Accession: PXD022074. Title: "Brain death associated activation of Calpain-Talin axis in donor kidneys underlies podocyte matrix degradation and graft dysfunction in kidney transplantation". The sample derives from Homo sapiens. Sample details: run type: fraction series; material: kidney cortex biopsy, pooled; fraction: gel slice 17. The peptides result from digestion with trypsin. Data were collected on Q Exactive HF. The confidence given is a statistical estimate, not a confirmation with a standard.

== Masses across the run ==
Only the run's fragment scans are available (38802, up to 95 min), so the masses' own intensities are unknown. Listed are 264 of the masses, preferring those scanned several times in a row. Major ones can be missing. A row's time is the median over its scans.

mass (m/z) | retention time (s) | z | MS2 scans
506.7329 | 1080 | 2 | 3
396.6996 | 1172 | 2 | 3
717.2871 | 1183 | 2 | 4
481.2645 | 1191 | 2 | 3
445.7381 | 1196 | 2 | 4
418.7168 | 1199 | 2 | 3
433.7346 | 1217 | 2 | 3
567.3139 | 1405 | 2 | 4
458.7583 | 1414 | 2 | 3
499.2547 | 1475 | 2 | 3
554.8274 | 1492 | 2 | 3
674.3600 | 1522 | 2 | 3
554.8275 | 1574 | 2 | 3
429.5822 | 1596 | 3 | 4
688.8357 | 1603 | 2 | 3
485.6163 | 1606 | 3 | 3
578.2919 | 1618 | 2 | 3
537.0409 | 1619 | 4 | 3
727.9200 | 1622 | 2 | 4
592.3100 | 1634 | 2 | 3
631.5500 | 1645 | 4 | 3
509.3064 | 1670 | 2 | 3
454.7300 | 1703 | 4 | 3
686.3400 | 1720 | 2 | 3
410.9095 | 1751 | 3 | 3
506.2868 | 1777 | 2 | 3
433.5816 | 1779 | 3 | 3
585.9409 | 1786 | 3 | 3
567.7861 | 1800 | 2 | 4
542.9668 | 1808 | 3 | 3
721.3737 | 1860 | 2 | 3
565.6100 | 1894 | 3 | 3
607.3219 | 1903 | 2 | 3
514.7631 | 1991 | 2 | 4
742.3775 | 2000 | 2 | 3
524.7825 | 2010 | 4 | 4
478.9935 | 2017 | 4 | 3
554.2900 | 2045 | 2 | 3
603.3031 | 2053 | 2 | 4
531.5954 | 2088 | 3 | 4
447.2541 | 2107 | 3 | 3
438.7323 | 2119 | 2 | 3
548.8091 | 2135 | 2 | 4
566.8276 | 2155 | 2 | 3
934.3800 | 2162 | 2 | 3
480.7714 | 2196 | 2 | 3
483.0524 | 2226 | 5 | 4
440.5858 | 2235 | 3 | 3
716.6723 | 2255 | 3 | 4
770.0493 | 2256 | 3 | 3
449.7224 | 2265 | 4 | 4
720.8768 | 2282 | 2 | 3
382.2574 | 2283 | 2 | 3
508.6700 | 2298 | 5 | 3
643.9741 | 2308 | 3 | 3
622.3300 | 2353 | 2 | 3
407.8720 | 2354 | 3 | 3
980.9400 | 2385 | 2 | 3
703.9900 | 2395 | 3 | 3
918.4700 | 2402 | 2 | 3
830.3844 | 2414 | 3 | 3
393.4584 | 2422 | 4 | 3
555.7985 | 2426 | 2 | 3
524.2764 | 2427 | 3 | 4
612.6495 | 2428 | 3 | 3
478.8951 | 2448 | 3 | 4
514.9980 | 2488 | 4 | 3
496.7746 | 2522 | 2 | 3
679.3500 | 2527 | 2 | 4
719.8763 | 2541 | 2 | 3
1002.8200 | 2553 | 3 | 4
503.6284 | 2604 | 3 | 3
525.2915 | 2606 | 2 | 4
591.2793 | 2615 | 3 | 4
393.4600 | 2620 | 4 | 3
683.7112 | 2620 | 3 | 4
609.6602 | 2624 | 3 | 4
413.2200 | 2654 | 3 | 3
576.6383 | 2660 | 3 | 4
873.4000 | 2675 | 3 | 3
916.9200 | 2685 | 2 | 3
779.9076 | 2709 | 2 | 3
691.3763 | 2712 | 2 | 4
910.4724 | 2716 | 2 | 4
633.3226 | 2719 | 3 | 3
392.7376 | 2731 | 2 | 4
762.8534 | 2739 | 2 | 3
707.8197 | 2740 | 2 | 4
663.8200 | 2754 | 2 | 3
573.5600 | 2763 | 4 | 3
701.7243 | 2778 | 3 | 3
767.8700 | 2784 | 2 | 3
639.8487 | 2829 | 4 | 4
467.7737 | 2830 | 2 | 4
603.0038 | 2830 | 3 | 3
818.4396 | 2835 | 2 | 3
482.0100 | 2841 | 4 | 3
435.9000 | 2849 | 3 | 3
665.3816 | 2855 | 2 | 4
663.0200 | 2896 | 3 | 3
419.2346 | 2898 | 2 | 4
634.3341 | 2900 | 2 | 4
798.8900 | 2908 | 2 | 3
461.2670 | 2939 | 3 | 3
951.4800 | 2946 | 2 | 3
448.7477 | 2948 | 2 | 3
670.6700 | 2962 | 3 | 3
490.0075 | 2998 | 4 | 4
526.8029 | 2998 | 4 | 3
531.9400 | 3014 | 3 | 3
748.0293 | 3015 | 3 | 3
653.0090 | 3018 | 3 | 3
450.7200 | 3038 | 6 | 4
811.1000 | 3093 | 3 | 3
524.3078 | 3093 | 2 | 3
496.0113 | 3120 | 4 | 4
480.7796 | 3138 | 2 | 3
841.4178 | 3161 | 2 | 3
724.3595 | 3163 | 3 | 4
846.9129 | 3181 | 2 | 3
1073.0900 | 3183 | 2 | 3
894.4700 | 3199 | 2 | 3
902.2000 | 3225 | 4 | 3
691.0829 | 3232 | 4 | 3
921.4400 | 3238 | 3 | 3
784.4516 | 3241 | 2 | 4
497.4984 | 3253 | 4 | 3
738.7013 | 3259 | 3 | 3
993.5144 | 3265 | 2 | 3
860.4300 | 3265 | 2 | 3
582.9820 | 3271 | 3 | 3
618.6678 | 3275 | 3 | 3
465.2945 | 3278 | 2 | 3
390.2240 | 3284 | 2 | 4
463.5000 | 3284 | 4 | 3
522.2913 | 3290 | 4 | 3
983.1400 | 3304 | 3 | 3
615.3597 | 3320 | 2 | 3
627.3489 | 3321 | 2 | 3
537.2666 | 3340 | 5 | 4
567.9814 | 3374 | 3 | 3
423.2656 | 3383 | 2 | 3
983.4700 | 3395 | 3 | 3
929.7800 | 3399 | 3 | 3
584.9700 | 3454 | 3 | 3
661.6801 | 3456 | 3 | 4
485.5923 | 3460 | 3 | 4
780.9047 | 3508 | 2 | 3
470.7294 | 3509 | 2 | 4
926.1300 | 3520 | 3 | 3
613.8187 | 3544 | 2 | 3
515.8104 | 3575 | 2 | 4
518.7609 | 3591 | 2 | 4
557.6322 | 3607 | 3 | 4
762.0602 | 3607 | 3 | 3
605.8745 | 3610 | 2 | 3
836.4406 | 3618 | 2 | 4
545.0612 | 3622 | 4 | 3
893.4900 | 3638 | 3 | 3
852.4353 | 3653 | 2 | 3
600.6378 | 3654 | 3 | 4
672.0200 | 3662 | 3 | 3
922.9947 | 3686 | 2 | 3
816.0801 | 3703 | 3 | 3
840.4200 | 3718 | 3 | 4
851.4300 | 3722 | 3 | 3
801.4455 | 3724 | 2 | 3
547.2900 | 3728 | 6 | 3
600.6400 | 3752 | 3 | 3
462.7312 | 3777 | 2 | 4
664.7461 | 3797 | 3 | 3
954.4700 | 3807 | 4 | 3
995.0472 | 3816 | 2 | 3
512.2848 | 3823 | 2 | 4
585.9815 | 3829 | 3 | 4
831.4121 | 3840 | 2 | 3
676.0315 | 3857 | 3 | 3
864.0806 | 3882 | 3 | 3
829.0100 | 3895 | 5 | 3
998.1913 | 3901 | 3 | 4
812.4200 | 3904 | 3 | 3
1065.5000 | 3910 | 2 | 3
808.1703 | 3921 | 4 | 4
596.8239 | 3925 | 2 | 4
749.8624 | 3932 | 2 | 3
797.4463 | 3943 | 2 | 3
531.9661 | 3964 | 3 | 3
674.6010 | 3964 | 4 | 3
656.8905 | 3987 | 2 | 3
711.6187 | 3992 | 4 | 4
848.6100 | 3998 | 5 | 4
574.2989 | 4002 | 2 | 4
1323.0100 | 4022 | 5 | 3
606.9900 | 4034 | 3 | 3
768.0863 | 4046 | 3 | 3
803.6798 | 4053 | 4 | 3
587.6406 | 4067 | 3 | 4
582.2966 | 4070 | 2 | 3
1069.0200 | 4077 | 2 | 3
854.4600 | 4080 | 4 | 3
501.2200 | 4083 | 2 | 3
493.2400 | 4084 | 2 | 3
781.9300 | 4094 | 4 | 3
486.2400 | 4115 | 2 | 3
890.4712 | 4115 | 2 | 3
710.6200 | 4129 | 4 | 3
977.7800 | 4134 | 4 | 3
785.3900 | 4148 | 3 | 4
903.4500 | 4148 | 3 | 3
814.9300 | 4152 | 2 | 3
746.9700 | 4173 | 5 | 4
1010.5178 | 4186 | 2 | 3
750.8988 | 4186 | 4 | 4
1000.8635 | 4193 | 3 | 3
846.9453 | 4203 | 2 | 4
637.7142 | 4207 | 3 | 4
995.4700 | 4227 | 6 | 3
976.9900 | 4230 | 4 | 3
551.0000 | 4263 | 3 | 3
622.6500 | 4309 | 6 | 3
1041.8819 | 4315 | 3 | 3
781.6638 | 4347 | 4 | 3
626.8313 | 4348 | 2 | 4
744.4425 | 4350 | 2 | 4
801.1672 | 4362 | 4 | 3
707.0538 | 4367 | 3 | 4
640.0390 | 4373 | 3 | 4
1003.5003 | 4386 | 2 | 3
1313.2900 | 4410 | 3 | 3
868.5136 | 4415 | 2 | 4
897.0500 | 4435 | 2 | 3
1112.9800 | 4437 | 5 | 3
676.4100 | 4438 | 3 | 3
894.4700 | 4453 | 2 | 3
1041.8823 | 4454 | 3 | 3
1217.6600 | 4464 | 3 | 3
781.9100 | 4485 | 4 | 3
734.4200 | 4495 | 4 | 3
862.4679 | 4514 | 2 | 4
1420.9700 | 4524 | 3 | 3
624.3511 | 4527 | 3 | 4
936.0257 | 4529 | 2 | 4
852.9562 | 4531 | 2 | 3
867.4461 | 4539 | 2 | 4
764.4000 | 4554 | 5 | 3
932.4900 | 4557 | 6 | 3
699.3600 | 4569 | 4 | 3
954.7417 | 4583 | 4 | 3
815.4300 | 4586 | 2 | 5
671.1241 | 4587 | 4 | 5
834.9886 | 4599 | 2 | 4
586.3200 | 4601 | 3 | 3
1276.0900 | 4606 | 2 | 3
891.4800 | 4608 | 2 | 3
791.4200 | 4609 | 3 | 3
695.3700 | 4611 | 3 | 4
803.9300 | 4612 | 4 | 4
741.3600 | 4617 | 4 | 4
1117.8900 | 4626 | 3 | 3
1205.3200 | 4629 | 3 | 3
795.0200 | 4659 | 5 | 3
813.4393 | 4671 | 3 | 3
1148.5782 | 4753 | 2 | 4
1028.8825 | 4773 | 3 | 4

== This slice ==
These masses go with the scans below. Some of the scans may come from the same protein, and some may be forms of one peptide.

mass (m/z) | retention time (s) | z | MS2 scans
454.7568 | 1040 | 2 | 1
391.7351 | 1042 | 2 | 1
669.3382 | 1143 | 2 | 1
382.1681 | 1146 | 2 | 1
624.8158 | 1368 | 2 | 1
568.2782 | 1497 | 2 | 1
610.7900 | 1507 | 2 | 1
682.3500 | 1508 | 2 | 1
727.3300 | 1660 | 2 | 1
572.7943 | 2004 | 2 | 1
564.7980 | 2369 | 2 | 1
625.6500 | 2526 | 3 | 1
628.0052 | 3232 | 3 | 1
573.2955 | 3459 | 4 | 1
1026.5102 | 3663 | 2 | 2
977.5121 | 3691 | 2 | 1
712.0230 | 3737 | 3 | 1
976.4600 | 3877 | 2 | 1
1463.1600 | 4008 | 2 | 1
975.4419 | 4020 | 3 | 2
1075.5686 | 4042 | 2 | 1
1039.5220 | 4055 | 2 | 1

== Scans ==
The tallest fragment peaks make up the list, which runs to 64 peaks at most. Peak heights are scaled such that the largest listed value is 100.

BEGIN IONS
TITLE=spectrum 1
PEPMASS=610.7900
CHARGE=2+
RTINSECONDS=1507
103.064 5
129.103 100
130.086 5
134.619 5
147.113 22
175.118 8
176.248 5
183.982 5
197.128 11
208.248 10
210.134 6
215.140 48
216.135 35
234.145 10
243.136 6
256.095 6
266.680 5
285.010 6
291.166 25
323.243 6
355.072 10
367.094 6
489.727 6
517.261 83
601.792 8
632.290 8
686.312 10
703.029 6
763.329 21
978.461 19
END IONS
Top hit: ELSKMDPEGSK
Probability correct: 0.90
Protein: Glyoxalase domain-containing protein 4 (GLOD4, Q9HC38)
Fragment assignments: 129.103 (y1-18), 517.261 (y5), 215.140 (a2), 216.135 (y2-18), 291.166 (y3), 147.113 (y1), 763.329 (y7), 978.461 (y9), 686.312 (b6-18), 234.145 (y2), 632.290 (y6), 601.792 (precursor-18(2+)), 489.727 (y9(2+)), 243.136 (b2), 130.086 (y1-17)

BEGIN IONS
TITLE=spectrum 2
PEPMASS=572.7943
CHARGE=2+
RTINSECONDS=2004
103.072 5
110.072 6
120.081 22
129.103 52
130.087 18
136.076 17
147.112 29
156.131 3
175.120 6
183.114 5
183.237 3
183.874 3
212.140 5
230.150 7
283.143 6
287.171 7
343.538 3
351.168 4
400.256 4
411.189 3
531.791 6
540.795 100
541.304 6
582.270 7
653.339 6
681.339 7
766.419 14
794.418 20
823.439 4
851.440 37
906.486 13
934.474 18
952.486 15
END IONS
Top hit: FYRDVLGM[Oxidation]K
Probability correct: 0.99
Protein: Glyoxalase domain-containing protein 4 (GLOD4, Q9HC38)
Fragment assignments: 540.795 (precursor-64(2+)), 129.103 (y1-18), 851.440 (b7), 147.112 (y1), 120.081 (F immonium), 794.418 (b6), 934.474 (b8-64), 130.087 (y1-17), 136.076 (Y immonium), 766.419 (a6), 287.171 (y3-64), 582.270 (b4), 681.339 (b5), 230.150 (y2-64), 283.143 (a2), 653.339 (a5), 823.439 (a7), 351.168 (y3), 400.256 (y4-64)

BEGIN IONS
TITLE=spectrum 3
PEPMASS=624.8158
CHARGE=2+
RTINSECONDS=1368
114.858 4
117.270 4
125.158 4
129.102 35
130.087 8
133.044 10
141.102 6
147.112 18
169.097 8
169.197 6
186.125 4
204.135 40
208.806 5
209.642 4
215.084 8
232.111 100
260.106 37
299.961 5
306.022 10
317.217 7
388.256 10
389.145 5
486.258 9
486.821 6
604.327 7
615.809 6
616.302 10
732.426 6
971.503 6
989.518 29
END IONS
Top hit: C[Carbamidomethyl]VEQKTDALGK
Probability correct: 0.99
Protein: ATP synthase mitochondrial F1 complex assembly factor 1 (ATPAF1, Q5TC12)
Fragment assignments: 232.111 (a2), 204.135 (y2), 260.106 (b2), 129.102 (y1-18), 989.518 (y9), 147.112 (y1), 133.044 (a1), 388.256 (y4), 616.302 (precursor-17(2+)), 486.258 (y5-17), 130.087 (y1-17), 317.217 (y3), 604.327 (y6), 971.503 (y9-18), 615.809 (precursor-18(2+)), 732.426 (y7), 389.145 (b3), 186.125 (y2-18)

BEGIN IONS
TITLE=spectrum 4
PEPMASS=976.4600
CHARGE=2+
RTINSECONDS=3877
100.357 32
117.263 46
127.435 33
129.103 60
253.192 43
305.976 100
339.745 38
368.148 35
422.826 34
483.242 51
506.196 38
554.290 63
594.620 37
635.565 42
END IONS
Top hit: [Delta:H(2)C(2)]-LLDDAMAADKSDEWFAK
Probability correct: 0.35
Runners-up: something unlisted (0.65)
Protein: Glyoxalase domain-containing protein 4 (GLOD4, Q9HC38), if the peptide is right
Fragment assignments: 554.290 (b5), 129.103 (y1-18), 483.242 (b4), 253.192 (b2)

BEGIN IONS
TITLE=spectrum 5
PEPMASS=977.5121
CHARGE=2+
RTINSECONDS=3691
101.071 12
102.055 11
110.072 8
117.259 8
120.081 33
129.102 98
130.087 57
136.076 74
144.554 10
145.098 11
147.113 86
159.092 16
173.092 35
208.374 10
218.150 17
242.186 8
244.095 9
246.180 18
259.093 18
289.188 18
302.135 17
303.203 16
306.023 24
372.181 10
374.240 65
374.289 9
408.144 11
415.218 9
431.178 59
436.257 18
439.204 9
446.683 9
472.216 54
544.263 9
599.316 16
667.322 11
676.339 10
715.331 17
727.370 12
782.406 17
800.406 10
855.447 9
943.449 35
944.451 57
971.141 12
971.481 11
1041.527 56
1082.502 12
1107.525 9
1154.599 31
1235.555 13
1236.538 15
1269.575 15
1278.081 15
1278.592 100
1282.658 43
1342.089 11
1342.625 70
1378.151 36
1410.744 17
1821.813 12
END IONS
Top hit: TAEEIKQIWQQYFAAK
Probability correct: 0.99
Protein: ATP synthase mitochondrial F1 complex assembly factor 1 (ATPAF1, Q5TC12)
Fragment assignments: 129.102 (y1-18), 147.113 (y1), 136.076 (Y immonium), 431.178 (b4), 130.087 (y1-17), 1041.527 (y8), 1282.658 (y10), 173.092 (b2), 120.081 (F immonium), 1154.599 (y9), 259.093 (int(EE)), 289.188 (y3), 436.257 (y4), 1410.744 (y11), 218.150 (y2), 782.406 (b7-18), 302.135 (b3), 599.316 (y5), 159.092 (W immonium), 101.071 (Q immonium), 727.370 (y6), 145.098 (a2), 102.055 (E immonium), 800.406 (b7), 544.263 (b5), 855.447 (y7), 242.186 (int(IK))

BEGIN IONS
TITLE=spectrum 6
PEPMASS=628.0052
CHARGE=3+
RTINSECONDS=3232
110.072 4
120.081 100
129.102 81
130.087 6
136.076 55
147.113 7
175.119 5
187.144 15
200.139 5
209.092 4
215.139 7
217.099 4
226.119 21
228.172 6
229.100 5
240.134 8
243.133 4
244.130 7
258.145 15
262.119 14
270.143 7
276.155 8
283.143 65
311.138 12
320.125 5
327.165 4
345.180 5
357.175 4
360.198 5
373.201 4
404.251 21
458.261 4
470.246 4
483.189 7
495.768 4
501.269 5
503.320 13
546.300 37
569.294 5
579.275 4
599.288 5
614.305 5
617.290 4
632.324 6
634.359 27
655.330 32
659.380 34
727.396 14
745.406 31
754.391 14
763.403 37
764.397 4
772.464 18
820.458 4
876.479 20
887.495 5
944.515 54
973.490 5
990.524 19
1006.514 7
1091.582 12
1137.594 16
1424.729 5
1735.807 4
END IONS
Top hit: DKTLSSIFNIEMVKEK
Probability correct: 0.99
Protein: ATP synthase mitochondrial F1 complex assembly factor 1 (ATPAF1, Q5TC12)
Fragment assignments: 120.081 (F immonium), 129.102 (y1-18), 763.403 (y6), 745.406 (b7), 634.359 (y5), 404.251 (y3), 226.119 (b2-18), 876.479 (y7), 990.524 (y8), 1137.594 (y9), 187.144 (int(TL-28)), 258.145 (y2-18), 262.119 (int(FN)), 727.396 (b7-18), 503.320 (y4), 276.155 (y2), 1006.514 (b9), 147.113 (y1), 215.139 (int(TL)), 244.130 (b2), 632.324 (b6), 130.087 (y1-17), 228.172 (int(VK)), 345.180 (b3), 973.490 (y8-17), 614.305 (b6-18), 1424.729 (y12), 569.294 (y9(2+)), 357.175 (int(NIE)), 495.768 (y8(2+)), 327.165 (b3-18), 373.201 (b7(2+)), 458.261 (b4), 243.133 (int(IE))
Likely co-fragmented peptide: YFGDIISVGQR (2+), giving 175.119 (y1), 311.138 (b2), 360.198 (y3), 483.189 (b4), 546.300 (y5), 659.380 (y6), 772.464 (y7), 887.495 (y8), 944.515 (y9), 1091.582 (y10)

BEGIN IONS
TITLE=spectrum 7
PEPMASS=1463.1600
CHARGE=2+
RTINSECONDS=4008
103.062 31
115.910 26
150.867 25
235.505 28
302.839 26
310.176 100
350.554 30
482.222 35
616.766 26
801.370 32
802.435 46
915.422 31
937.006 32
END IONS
Top hit: TMVGFGPEDDHFVAELTYNYGVGDYK with an M+1 precursor
Probability correct: 0.60
Runners-up: something unlisted (0.40)
Protein: Glyoxalase domain-containing protein 4 (GLOD4, Q9HC38), if the peptide is right
Fragment assignments: 310.176 (y2), 482.222 (y4), 801.370 (y7), 915.422 (y8)

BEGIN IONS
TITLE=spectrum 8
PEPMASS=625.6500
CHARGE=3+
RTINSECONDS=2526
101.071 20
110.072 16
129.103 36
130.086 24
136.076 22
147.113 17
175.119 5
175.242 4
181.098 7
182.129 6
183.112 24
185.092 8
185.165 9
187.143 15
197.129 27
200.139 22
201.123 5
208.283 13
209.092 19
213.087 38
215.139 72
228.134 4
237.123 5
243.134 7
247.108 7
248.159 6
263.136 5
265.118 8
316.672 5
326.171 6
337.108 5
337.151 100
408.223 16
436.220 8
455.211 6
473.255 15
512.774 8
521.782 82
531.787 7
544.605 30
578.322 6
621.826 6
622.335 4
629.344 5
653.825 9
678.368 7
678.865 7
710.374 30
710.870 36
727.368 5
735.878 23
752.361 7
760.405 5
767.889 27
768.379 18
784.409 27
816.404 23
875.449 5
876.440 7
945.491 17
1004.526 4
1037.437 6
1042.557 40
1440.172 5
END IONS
Top hit: ELPDLEDLM[Oxidation]KRENQK with an M+1 precursor
Probability correct: 0.90
Protein: Glyoxalase domain-containing protein 4 (GLOD4, Q9HC38)
Fragment assignments: 215.139 (a2), 129.103 (y1-18), 710.870 (y11(2+) 13C), 544.605 (y13(3+)), 710.374 (y11(2+)), 767.889 (y12(2+)), 784.409 (y13-64(2+)), 130.086 (y1-17), 735.878 (y12-64(2+)), 816.404 (y13(2+)), 101.071 (Q immonium), 147.113 (y1), 653.825 (y10(2+)), 531.787 (y8(2+)), 678.865 (y11-64(2+) 13C), 678.368 (y11-64(2+)), 243.134 (b2), 621.826 (y10-64(2+)), 455.211 (b4), 326.171 (int(LPD))

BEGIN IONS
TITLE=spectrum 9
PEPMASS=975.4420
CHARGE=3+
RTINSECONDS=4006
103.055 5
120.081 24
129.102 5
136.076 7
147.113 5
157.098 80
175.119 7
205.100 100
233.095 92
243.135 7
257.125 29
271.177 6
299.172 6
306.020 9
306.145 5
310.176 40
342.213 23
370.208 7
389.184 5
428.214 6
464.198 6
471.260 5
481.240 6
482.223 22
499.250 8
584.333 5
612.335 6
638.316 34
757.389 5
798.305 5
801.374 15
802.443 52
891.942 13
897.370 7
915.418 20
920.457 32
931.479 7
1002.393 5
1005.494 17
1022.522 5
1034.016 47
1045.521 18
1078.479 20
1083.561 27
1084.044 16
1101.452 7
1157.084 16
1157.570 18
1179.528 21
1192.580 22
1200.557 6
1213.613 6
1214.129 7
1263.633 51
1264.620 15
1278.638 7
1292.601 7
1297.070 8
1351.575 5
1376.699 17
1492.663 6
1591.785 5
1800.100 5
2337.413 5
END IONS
Top hit: TMVGFGPEDDHFVAELTYNYGVGDYK
Probability correct: 0.99
Protein: Glyoxalase domain-containing protein 4 (GLOD4, Q9HC38)
Fragment assignments: 205.100 (a2), 233.095 (b2), 310.176 (y2), 638.316 (y6), 120.081 (F immonium), 482.223 (y4), 1179.528 (y10), 1078.479 (y9), 915.418 (y8), 801.374 (y7), 1297.070 (y23(2+)), 1292.601 (y11), 136.076 (Y immonium), 389.184 (b4), 129.102 (y1-18), 147.113 (y1)

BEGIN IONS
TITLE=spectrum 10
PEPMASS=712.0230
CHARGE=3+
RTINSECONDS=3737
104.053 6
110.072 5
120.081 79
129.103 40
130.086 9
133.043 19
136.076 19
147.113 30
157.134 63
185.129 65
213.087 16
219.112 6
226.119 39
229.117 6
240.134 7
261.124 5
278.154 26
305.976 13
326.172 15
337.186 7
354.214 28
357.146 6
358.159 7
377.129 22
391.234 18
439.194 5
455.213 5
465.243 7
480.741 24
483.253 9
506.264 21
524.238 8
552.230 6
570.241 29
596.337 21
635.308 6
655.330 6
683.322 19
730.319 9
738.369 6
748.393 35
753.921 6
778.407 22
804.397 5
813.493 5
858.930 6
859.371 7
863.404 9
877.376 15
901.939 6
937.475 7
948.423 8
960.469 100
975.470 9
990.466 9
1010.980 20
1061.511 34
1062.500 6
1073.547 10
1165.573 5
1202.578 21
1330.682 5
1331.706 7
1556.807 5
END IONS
Top hit: IAFSC[Carbamidomethyl]PQKELPDLEDLMK
Probability correct: 0.99
Protein: Glyoxalase domain-containing protein 4 (GLOD4, Q9HC38)
Fragment assignments: 960.469 (y8), 120.081 (F immonium), 185.129 (b2), 157.134 (a2), 129.103 (y1-18), 226.119 (int(PQ)), 748.393 (y6), 1061.511 (b9), 147.113 (y1), 570.241 (int(PDLED)), 354.214 (int(PQK)), 278.154 (y2), 480.741 (y8(2+)), 778.407 (y13(2+)), 1202.578 (y10), 506.264 (y4), 596.337 (int(PQKEL)), 1010.980 (y17(2+)), 133.043 (C(cam) immonium), 683.322 (int(PDLEDL)), 391.234 (y3), 213.087 (int(PD)), 326.172 (int(LPD)), 1073.547 (y9), 975.470 (y16(2+)), 863.404 (y7), 130.086 (y1-17), 483.253 (int(PQKE)), 358.159 (int(DLE)), 229.117 (int(DL)), 901.939 (y15(2+)), 635.308 (y5), 219.112 (int(AF)), 104.053 (M immonium), 261.124 (y2-17), 1330.682 (y11), 455.213 (int(ELPD))

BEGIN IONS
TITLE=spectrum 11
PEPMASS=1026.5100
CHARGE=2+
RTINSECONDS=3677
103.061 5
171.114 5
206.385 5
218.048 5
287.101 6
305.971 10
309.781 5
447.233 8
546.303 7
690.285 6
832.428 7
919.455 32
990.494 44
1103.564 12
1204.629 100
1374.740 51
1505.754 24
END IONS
Top hit: LGNDFMGITLASSQAVSNAR
Probability correct: 0.99
Protein: Glyoxalase domain-containing protein 4 (GLOD4, Q9HC38)
Fragment assignments: 1204.629 (y12), 1374.740 (y14), 990.494 (y10), 919.455 (y9), 1505.754 (y15), 1103.564 (y11), 447.233 (y4), 546.303 (y5), 832.428 (y8), 287.101 (int(GND)), 171.114 (b2)

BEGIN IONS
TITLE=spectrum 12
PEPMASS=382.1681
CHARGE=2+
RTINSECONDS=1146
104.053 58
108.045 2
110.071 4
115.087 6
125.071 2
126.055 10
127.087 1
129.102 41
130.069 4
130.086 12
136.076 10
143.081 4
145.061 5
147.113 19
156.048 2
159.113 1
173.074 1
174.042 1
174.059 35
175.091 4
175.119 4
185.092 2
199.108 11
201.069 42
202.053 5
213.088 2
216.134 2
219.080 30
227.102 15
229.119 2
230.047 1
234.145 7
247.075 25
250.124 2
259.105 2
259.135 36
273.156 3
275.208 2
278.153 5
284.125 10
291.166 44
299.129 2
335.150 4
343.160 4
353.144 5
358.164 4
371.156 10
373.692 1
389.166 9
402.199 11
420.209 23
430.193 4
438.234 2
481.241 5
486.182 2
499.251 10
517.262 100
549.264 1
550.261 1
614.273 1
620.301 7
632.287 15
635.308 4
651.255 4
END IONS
Relative to scan 1, the neutral mass is about 457.24 Da lighter. The peaks in common include scan 1's y1, y2, y3, y5 and y6.
Top hit: MDPEGSK
Probability correct: 0.99
Protein: Glyoxalase domain-containing protein 4 (GLOD4, Q9HC38)
Fragment assignments: 517.262 (y5), 104.053 (M immonium), 291.166 (y3), 129.102 (y1-18), 259.135 (y5(2+)), 219.080 (a2), 247.075 (b2), 420.209 (y4), 147.113 (y1), 632.287 (y6), 227.102 (int(PE)), 130.086 (y1-17), 199.108 (int(PE-28)), 402.199 (y4-18), 371.156 (int(PEGS)), 499.251 (y5-18), 284.125 (int(PEG)), 234.145 (y2), 145.061 (int(GS)), 273.156 (y3-18), 216.134 (y2-18), 185.092 (int(DP-28)), 213.088 (int(DP)), 614.273 (y6-18)

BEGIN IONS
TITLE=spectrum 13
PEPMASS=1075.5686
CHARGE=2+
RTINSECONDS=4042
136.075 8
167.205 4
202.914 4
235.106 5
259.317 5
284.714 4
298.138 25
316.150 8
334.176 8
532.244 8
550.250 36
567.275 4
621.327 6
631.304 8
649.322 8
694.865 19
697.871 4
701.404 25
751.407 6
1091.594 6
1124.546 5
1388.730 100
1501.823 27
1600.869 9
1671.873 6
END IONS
Top hit: DTVYAVIPAEKFDLIWNR
Probability correct: 0.90
Protein: ATP synthase mitochondrial F1 complex assembly factor 1 (ATPAF1, Q5TC12)
Fragment assignments: 1388.730 (y11), 550.250 (b5), 1501.823 (y12), 298.138 (b3-18), 701.404 (y5), 694.865 (y11(2+)), 1600.869 (y13), 316.150 (b3), 532.244 (b5-18), 631.304 (b6-18), 649.322 (b6), 334.176 (int(VYA)), 136.075 (Y immonium), 751.407 (y12(2+)), 1091.594 (y8), 235.106 (int(YA))

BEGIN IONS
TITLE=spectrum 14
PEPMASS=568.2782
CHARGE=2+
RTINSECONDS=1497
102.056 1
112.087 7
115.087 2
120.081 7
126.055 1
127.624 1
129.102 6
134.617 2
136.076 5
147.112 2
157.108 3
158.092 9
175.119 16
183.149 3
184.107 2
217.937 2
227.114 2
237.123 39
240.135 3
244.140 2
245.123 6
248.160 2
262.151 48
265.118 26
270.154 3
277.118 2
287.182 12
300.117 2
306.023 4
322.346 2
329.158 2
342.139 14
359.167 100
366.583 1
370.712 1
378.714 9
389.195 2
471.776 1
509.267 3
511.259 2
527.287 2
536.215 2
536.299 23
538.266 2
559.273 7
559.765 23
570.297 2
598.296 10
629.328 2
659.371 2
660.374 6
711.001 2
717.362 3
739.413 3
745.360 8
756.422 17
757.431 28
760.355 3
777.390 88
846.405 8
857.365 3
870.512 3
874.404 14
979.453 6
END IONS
Top hit: RSDPAAFESR
Probability correct: 0.99
Protein: ATP synthase mitochondrial F1 complex assembly factor 1 (ATPAF1, Q5TC12)
Fragment assignments: 359.167 (b3), 777.390 (y7), 262.151 (y2), 559.765 (precursor-17(2+)), 175.119 (y1), 874.404 (b8), 342.139 (b3-17), 598.296 (b6), 158.092 (y1-17), 745.360 (b7), 846.405 (a8), 120.081 (F immonium), 559.273 (precursor-18(2+)), 112.087 (R-17 immonium), 245.123 (y2-17), 979.453 (y9), 157.108 (y1-18), 857.365 (b8-17), 760.355 (y7-17), 240.135 (int(PAA)), 538.266 (y4), 227.114 (b2-17), 389.195 (y7(2+)), 244.140 (b2), 570.297 (a6), 277.118 (int(FE)), 300.117 (int(SDP)), 102.056 (E immonium)

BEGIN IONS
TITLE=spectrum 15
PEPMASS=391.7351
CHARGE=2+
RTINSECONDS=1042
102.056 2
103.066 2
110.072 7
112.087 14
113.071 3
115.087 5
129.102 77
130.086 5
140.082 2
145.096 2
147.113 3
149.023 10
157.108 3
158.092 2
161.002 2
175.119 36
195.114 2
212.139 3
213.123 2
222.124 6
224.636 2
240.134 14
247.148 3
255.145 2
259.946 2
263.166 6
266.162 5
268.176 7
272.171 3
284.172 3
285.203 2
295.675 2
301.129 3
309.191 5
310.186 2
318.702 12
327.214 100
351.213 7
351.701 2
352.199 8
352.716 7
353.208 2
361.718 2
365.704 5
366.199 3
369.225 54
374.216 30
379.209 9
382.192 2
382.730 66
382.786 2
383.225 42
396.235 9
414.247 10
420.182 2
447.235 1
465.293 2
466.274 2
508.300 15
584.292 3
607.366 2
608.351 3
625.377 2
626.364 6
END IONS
Top hit: GTVRPPR
Probability correct: 0.70
Runners-up: something unlisted (0.30)
Fragment assignments: 382.730 (precursor-18(2+)), 369.225 (y3), 383.225 (precursor-17(2+)), 175.119 (y1), 508.300 (y4-17), 112.087 (R-17 immonium), 240.134 (b3-18), 414.247 (b4), 396.235 (b4-18), 352.199 (y3-17), 351.213 (y3-18), 263.166 (y4(2+)), 272.171 (y2), 157.108 (y1-18), 608.351 (b6), 247.148 (b5-18(2+)), 295.675 (b6-18(2+)), 607.366 (y5-17), 158.092 (y1-17), 255.145 (y2-17), 195.114 (int(PP))

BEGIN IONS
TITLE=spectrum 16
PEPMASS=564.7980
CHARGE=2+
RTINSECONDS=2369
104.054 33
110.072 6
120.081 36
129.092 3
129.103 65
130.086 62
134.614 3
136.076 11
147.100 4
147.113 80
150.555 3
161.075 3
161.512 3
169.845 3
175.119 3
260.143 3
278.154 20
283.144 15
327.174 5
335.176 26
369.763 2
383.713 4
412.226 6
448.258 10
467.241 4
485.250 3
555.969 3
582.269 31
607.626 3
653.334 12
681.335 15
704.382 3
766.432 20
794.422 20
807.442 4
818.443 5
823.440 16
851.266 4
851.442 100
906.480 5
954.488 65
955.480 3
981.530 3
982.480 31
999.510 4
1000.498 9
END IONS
Compared with scan 2, this peptide measures about 15.99 Da lighter. The peaks in common include that scan's b4, b5, b6, b7 and y1. Moved by the same mass: that scan's y3 to 335.176.
Top hit: FYRDVLGMK
Probability correct: 0.99
Protein: Glyoxalase domain-containing protein 4 (GLOD4, Q9HC38)
Fragment assignments: 851.442 (b7), 147.113 (y1), 954.488 (a8), 129.103 (y1-18), 130.086 (y1-17), 120.081 (F immonium), 104.054 (M immonium), 982.480 (b8), 582.269 (b4), 335.176 (y3), 794.422 (b6), 278.154 (y2), 681.335 (b5), 283.144 (a2), 136.076 (Y immonium), 448.258 (y4), 467.241 (b3), 981.530 (y8), 260.143 (y2-18)

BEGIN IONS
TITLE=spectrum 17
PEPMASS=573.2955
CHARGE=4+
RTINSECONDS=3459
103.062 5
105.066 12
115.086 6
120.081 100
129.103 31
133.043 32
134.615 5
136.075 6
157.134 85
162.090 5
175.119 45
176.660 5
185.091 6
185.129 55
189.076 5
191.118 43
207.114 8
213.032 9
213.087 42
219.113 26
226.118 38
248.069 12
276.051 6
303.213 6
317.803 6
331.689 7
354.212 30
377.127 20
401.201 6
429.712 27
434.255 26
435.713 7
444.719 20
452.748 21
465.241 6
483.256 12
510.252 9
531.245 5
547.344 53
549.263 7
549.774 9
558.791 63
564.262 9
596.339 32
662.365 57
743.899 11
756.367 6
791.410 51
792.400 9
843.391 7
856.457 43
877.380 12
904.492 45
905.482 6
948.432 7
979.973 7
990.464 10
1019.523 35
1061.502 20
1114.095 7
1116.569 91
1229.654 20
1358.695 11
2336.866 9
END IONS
Compared with scan 10, the neutral mass is about 156.11 Da heavier. The peaks in common include that scan's b2 and b9. Shifted by that mass: that scan's y1 to 303.213 (y2 here), y2 to 434.255 (y3 here), y3 to 547.344 (y4 here), y4 to 662.365 (y5 here), y5 to 791.410 (y6 here).
Top hit: IAFSC[Carbamidomethyl]PQKELPDLEDLMKR
Probability correct: 0.99
Protein: Glyoxalase domain-containing protein 4 (GLOD4, Q9HC38)
Fragment assignments: 120.081 (F immonium), 1116.569 (y9), 157.134 (a2), 558.791 (y9(2+)), 662.365 (y5), 185.129 (b2), 547.344 (y4), 791.410 (y6), 175.119 (y1), 904.492 (y7), 191.118 (int(AF-28)), 856.457 (y14(2+)), 213.087 (int(PD)), 226.118 (int(PQ)), 1019.523 (y8), 596.339 (int(PQKEL)), 133.043 (C(cam) immonium), 354.212 (int(PQK)), 219.113 (int(AF)), 434.255 (y3), 452.748 (y7(2+)), 1229.654 (y10), 1061.502 (b9), 248.069 (int(SC[Carbamidomethyl])), 483.256 (int(PQKE)), 1358.695 (y11), 743.899 (y12(2+)), 979.973 (y16(2+)), 331.689 (y5(2+)), 185.091 (int(PD-28)), 303.213 (y2)

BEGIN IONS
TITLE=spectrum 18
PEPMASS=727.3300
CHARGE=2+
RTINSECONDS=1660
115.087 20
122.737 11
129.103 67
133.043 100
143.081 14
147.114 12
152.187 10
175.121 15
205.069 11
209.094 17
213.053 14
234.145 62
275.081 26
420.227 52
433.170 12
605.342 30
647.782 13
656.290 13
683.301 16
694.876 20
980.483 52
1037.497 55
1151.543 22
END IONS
Top hit: AAC[Carbamidomethyl]NGPYDGKWSK
Probability correct: 0.99
Protein: a variant or close relative of Glyoxalase domain-containing protein 4 (GLOD4, Q9HC38)
Fragment assignments: 133.043 (C(cam) immonium), 129.103 (y1-18), 234.145 (y2), 1037.497 (y9), 980.483 (y8), 420.227 (y3), 605.342 (y5), 275.081 (int(C[Carbamidomethyl]N)), 1151.543 (y10), 115.087 (a2), 683.301 (y12-17(2+)), 143.081 (b2), 656.290 (y11(2+)), 647.782 (y11-17(2+)), 147.114 (y1), 433.170 (int(GPYD))

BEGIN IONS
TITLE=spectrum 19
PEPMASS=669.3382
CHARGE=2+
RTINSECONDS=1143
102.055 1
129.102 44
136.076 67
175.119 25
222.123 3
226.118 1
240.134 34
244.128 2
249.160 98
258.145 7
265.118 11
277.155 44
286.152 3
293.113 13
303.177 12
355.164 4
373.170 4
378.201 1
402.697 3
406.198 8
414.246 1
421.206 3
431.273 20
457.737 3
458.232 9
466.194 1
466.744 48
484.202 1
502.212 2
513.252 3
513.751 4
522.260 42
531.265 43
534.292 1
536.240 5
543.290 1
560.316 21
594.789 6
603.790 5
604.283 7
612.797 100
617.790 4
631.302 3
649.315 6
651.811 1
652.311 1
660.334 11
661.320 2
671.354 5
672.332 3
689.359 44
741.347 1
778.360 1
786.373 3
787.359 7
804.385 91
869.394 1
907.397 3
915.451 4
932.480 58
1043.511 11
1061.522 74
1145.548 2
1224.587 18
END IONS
Top hit: IYEKDEEKQR
Probability correct: 0.99
Protein: Glyoxalase domain-containing protein 4 (GLOD4, Q9HC38)
Fragment assignments: 612.797 (y9(2+)), 249.160 (a2), 804.385 (y6), 1061.522 (y8), 136.076 (Y immonium), 932.480 (y7), 466.744 (y7(2+)), 277.155 (b2), 689.359 (y5), 531.265 (y8(2+)), 522.260 (y8-18(2+)), 240.134 (int(EK-18)), 175.119 (y1), 560.316 (y4), 431.273 (y3), 1224.587 (y9), 293.113 (int(YE)), 303.177 (y2), 1043.511 (y8-18), 265.118 (int(YE-28)), 660.334 (precursor-18(2+)), 458.232 (y7-17(2+)), 406.198 (b3), 604.283 (y9-17(2+)), 787.359 (y6-17), 258.145 (int(EK)), 649.315 (b5), 603.790 (y9-18(2+)), 671.354 (y5-18), 373.170 (int(EKD)), 355.164 (int(EKD-18)), 915.451 (y7-17), 421.206 (int(YEK)), 457.737 (y7-18(2+)), 402.697 (y6(2+)), 631.302 (b5-18), 786.373 (y6-18), 907.397 (b7), 672.332 (y5-17), 286.152 (y2-17), 1145.548 (b9-18), 502.212 (int(EKDE)), 244.128 (int(KD)), 414.246 (y3-17), 778.360 (b6), 378.201 (a3), 102.055 (E immonium), 543.290 (y4-17), 534.292 (b4)

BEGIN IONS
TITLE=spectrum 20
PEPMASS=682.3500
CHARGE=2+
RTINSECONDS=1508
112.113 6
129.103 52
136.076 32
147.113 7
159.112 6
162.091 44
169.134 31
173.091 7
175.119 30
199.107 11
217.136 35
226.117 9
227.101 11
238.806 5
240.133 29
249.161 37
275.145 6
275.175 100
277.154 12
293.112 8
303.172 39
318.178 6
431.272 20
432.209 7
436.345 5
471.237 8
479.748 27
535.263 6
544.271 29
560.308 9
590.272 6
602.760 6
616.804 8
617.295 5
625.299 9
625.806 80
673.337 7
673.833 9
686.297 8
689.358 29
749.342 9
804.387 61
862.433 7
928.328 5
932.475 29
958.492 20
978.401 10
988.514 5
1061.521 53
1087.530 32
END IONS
Top hit: no peptide assigned

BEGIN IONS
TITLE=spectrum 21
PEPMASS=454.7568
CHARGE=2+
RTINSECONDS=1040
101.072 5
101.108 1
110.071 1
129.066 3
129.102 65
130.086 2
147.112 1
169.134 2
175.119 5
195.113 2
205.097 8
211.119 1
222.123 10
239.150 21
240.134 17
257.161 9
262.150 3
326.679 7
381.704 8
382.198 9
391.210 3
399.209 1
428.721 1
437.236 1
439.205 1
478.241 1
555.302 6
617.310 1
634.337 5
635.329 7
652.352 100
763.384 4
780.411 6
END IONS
Top hit: KQPVGHSR
Probability correct: 0.99
Protein: ATP synthase mitochondrial F1 complex assembly factor 1 (ATPAF1, Q5TC12)
Fragment assignments: 652.352 (y6), 239.150 (b2-18), 240.134 (b2-17), 257.161 (b2), 382.198 (y7-17(2+)), 381.704 (y7-18(2+)), 326.679 (y6(2+)), 635.329 (y6-17), 555.302 (y5), 780.411 (y7), 175.119 (y1), 634.337 (y6-18), 101.072 (Q immonium), 763.384 (y7-17), 262.150 (y2), 391.210 (int(PVGH)), 110.071 (H immonium), 439.205 (y4-17), 101.108 (a1), 399.209 (y3), 478.241 (int(PVGHS))

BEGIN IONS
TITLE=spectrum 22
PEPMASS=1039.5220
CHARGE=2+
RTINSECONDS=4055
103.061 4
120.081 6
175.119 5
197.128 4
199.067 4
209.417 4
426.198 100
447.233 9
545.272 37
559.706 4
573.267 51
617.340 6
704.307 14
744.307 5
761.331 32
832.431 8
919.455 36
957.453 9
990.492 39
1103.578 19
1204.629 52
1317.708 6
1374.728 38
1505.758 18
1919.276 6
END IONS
Relative to scan 11, the neutral mass is about 26.02 Da heavier. Shared peaks include that scan's y4, y8, y9, y10, y11, y12, y14 and y15.
Top hit: [Delta:H(2)C(2)]-LGNDFMGITLASSQAVSNAR
Probability correct: 0.90
Protein: Glyoxalase domain-containing protein 4 (GLOD4, Q9HC38)
Fragment assignments: 426.198 (b4), 1204.629 (y12), 573.267 (b5), 990.492 (y10), 1374.728 (y14), 545.272 (a5), 919.455 (y9), 761.331 (b7), 1103.578 (y11), 1505.758 (y15), 704.307 (b6), 447.233 (y4), 957.453 (b9-18), 832.431 (y8), 120.081 (F immonium), 1317.708 (y13), 617.340 (y6), 744.307 (b7-17), 175.119 (y1), 197.128 (b2)

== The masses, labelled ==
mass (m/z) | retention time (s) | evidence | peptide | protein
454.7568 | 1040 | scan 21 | KQPVGHSR | ATPAF1
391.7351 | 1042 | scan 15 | GTVRPPR (uncertain) | -
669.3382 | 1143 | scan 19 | IYEKDEEKQR | GLOD4
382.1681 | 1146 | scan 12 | MDPEGSK | GLOD4
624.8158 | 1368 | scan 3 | C[Carbamidomethyl]VEQKTDALGK | ATPAF1
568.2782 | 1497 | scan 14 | RSDPAAFESR | ATPAF1
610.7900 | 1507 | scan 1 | ELSKMDPEGSK | GLOD4
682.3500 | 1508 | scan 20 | unassigned | -
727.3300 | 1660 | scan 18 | AAC[Carbamidomethyl]NGPYDGKWSK | a variant or close relative of GLOD4
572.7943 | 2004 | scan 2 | FYRDVLGM[Oxidation]K | GLOD4
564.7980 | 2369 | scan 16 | FYRDVLGMK | GLOD4
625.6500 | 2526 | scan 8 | ELPDLEDLM[Oxidation]KRENQK with an M+1 precursor | GLOD4
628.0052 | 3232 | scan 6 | DKTLSSIFNIEMVKEK | ATPAF1
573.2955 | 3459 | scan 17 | IAFSC[Carbamidomethyl]PQKELPDLEDLMKR | GLOD4
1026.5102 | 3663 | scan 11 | LGNDFMGITLASSQAVSNAR | GLOD4
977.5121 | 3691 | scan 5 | TAEEIKQIWQQYFAAK | ATPAF1
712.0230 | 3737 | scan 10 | IAFSC[Carbamidomethyl]PQKELPDLEDLMK | GLOD4
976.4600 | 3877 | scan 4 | [Delta:H(2)C(2)]-LLDDAMAADKSDEWFAK (only a guess) | GLOD4, if the peptide is right
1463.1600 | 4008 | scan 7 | TMVGFGPEDDHFVAELTYNYGVGDYK with an M+1 precursor (uncertain) | GLOD4, if the peptide is right
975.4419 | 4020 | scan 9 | TMVGFGPEDDHFVAELTYNYGVGDYK | GLOD4
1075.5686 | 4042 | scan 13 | DTVYAVIPAEKFDLIWNR | ATPAF1
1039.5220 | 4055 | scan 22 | [Delta:H(2)C(2)]-LGNDFMGITLASSQAVSNAR | GLOD4

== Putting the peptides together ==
- Scans 1, 2, 8, 9, 10, 11, 12, 16, 17, 18, 19 and 22: 10 peptides of Glyoxalase domain-containing protein 4 (GLOD4, Q9HC38) or of its close relatives. Scans 4 and 7 may belong here too.
- Scans 3, 5, 6, 13, 14 and 21: 6 peptides of ATP synthase mitochondrial F1 complex assembly factor 1 (ATPAF1, Q5TC12). These scans cover residues 89-98, 107-114, 121-131 and 141-190 of its 328 residues.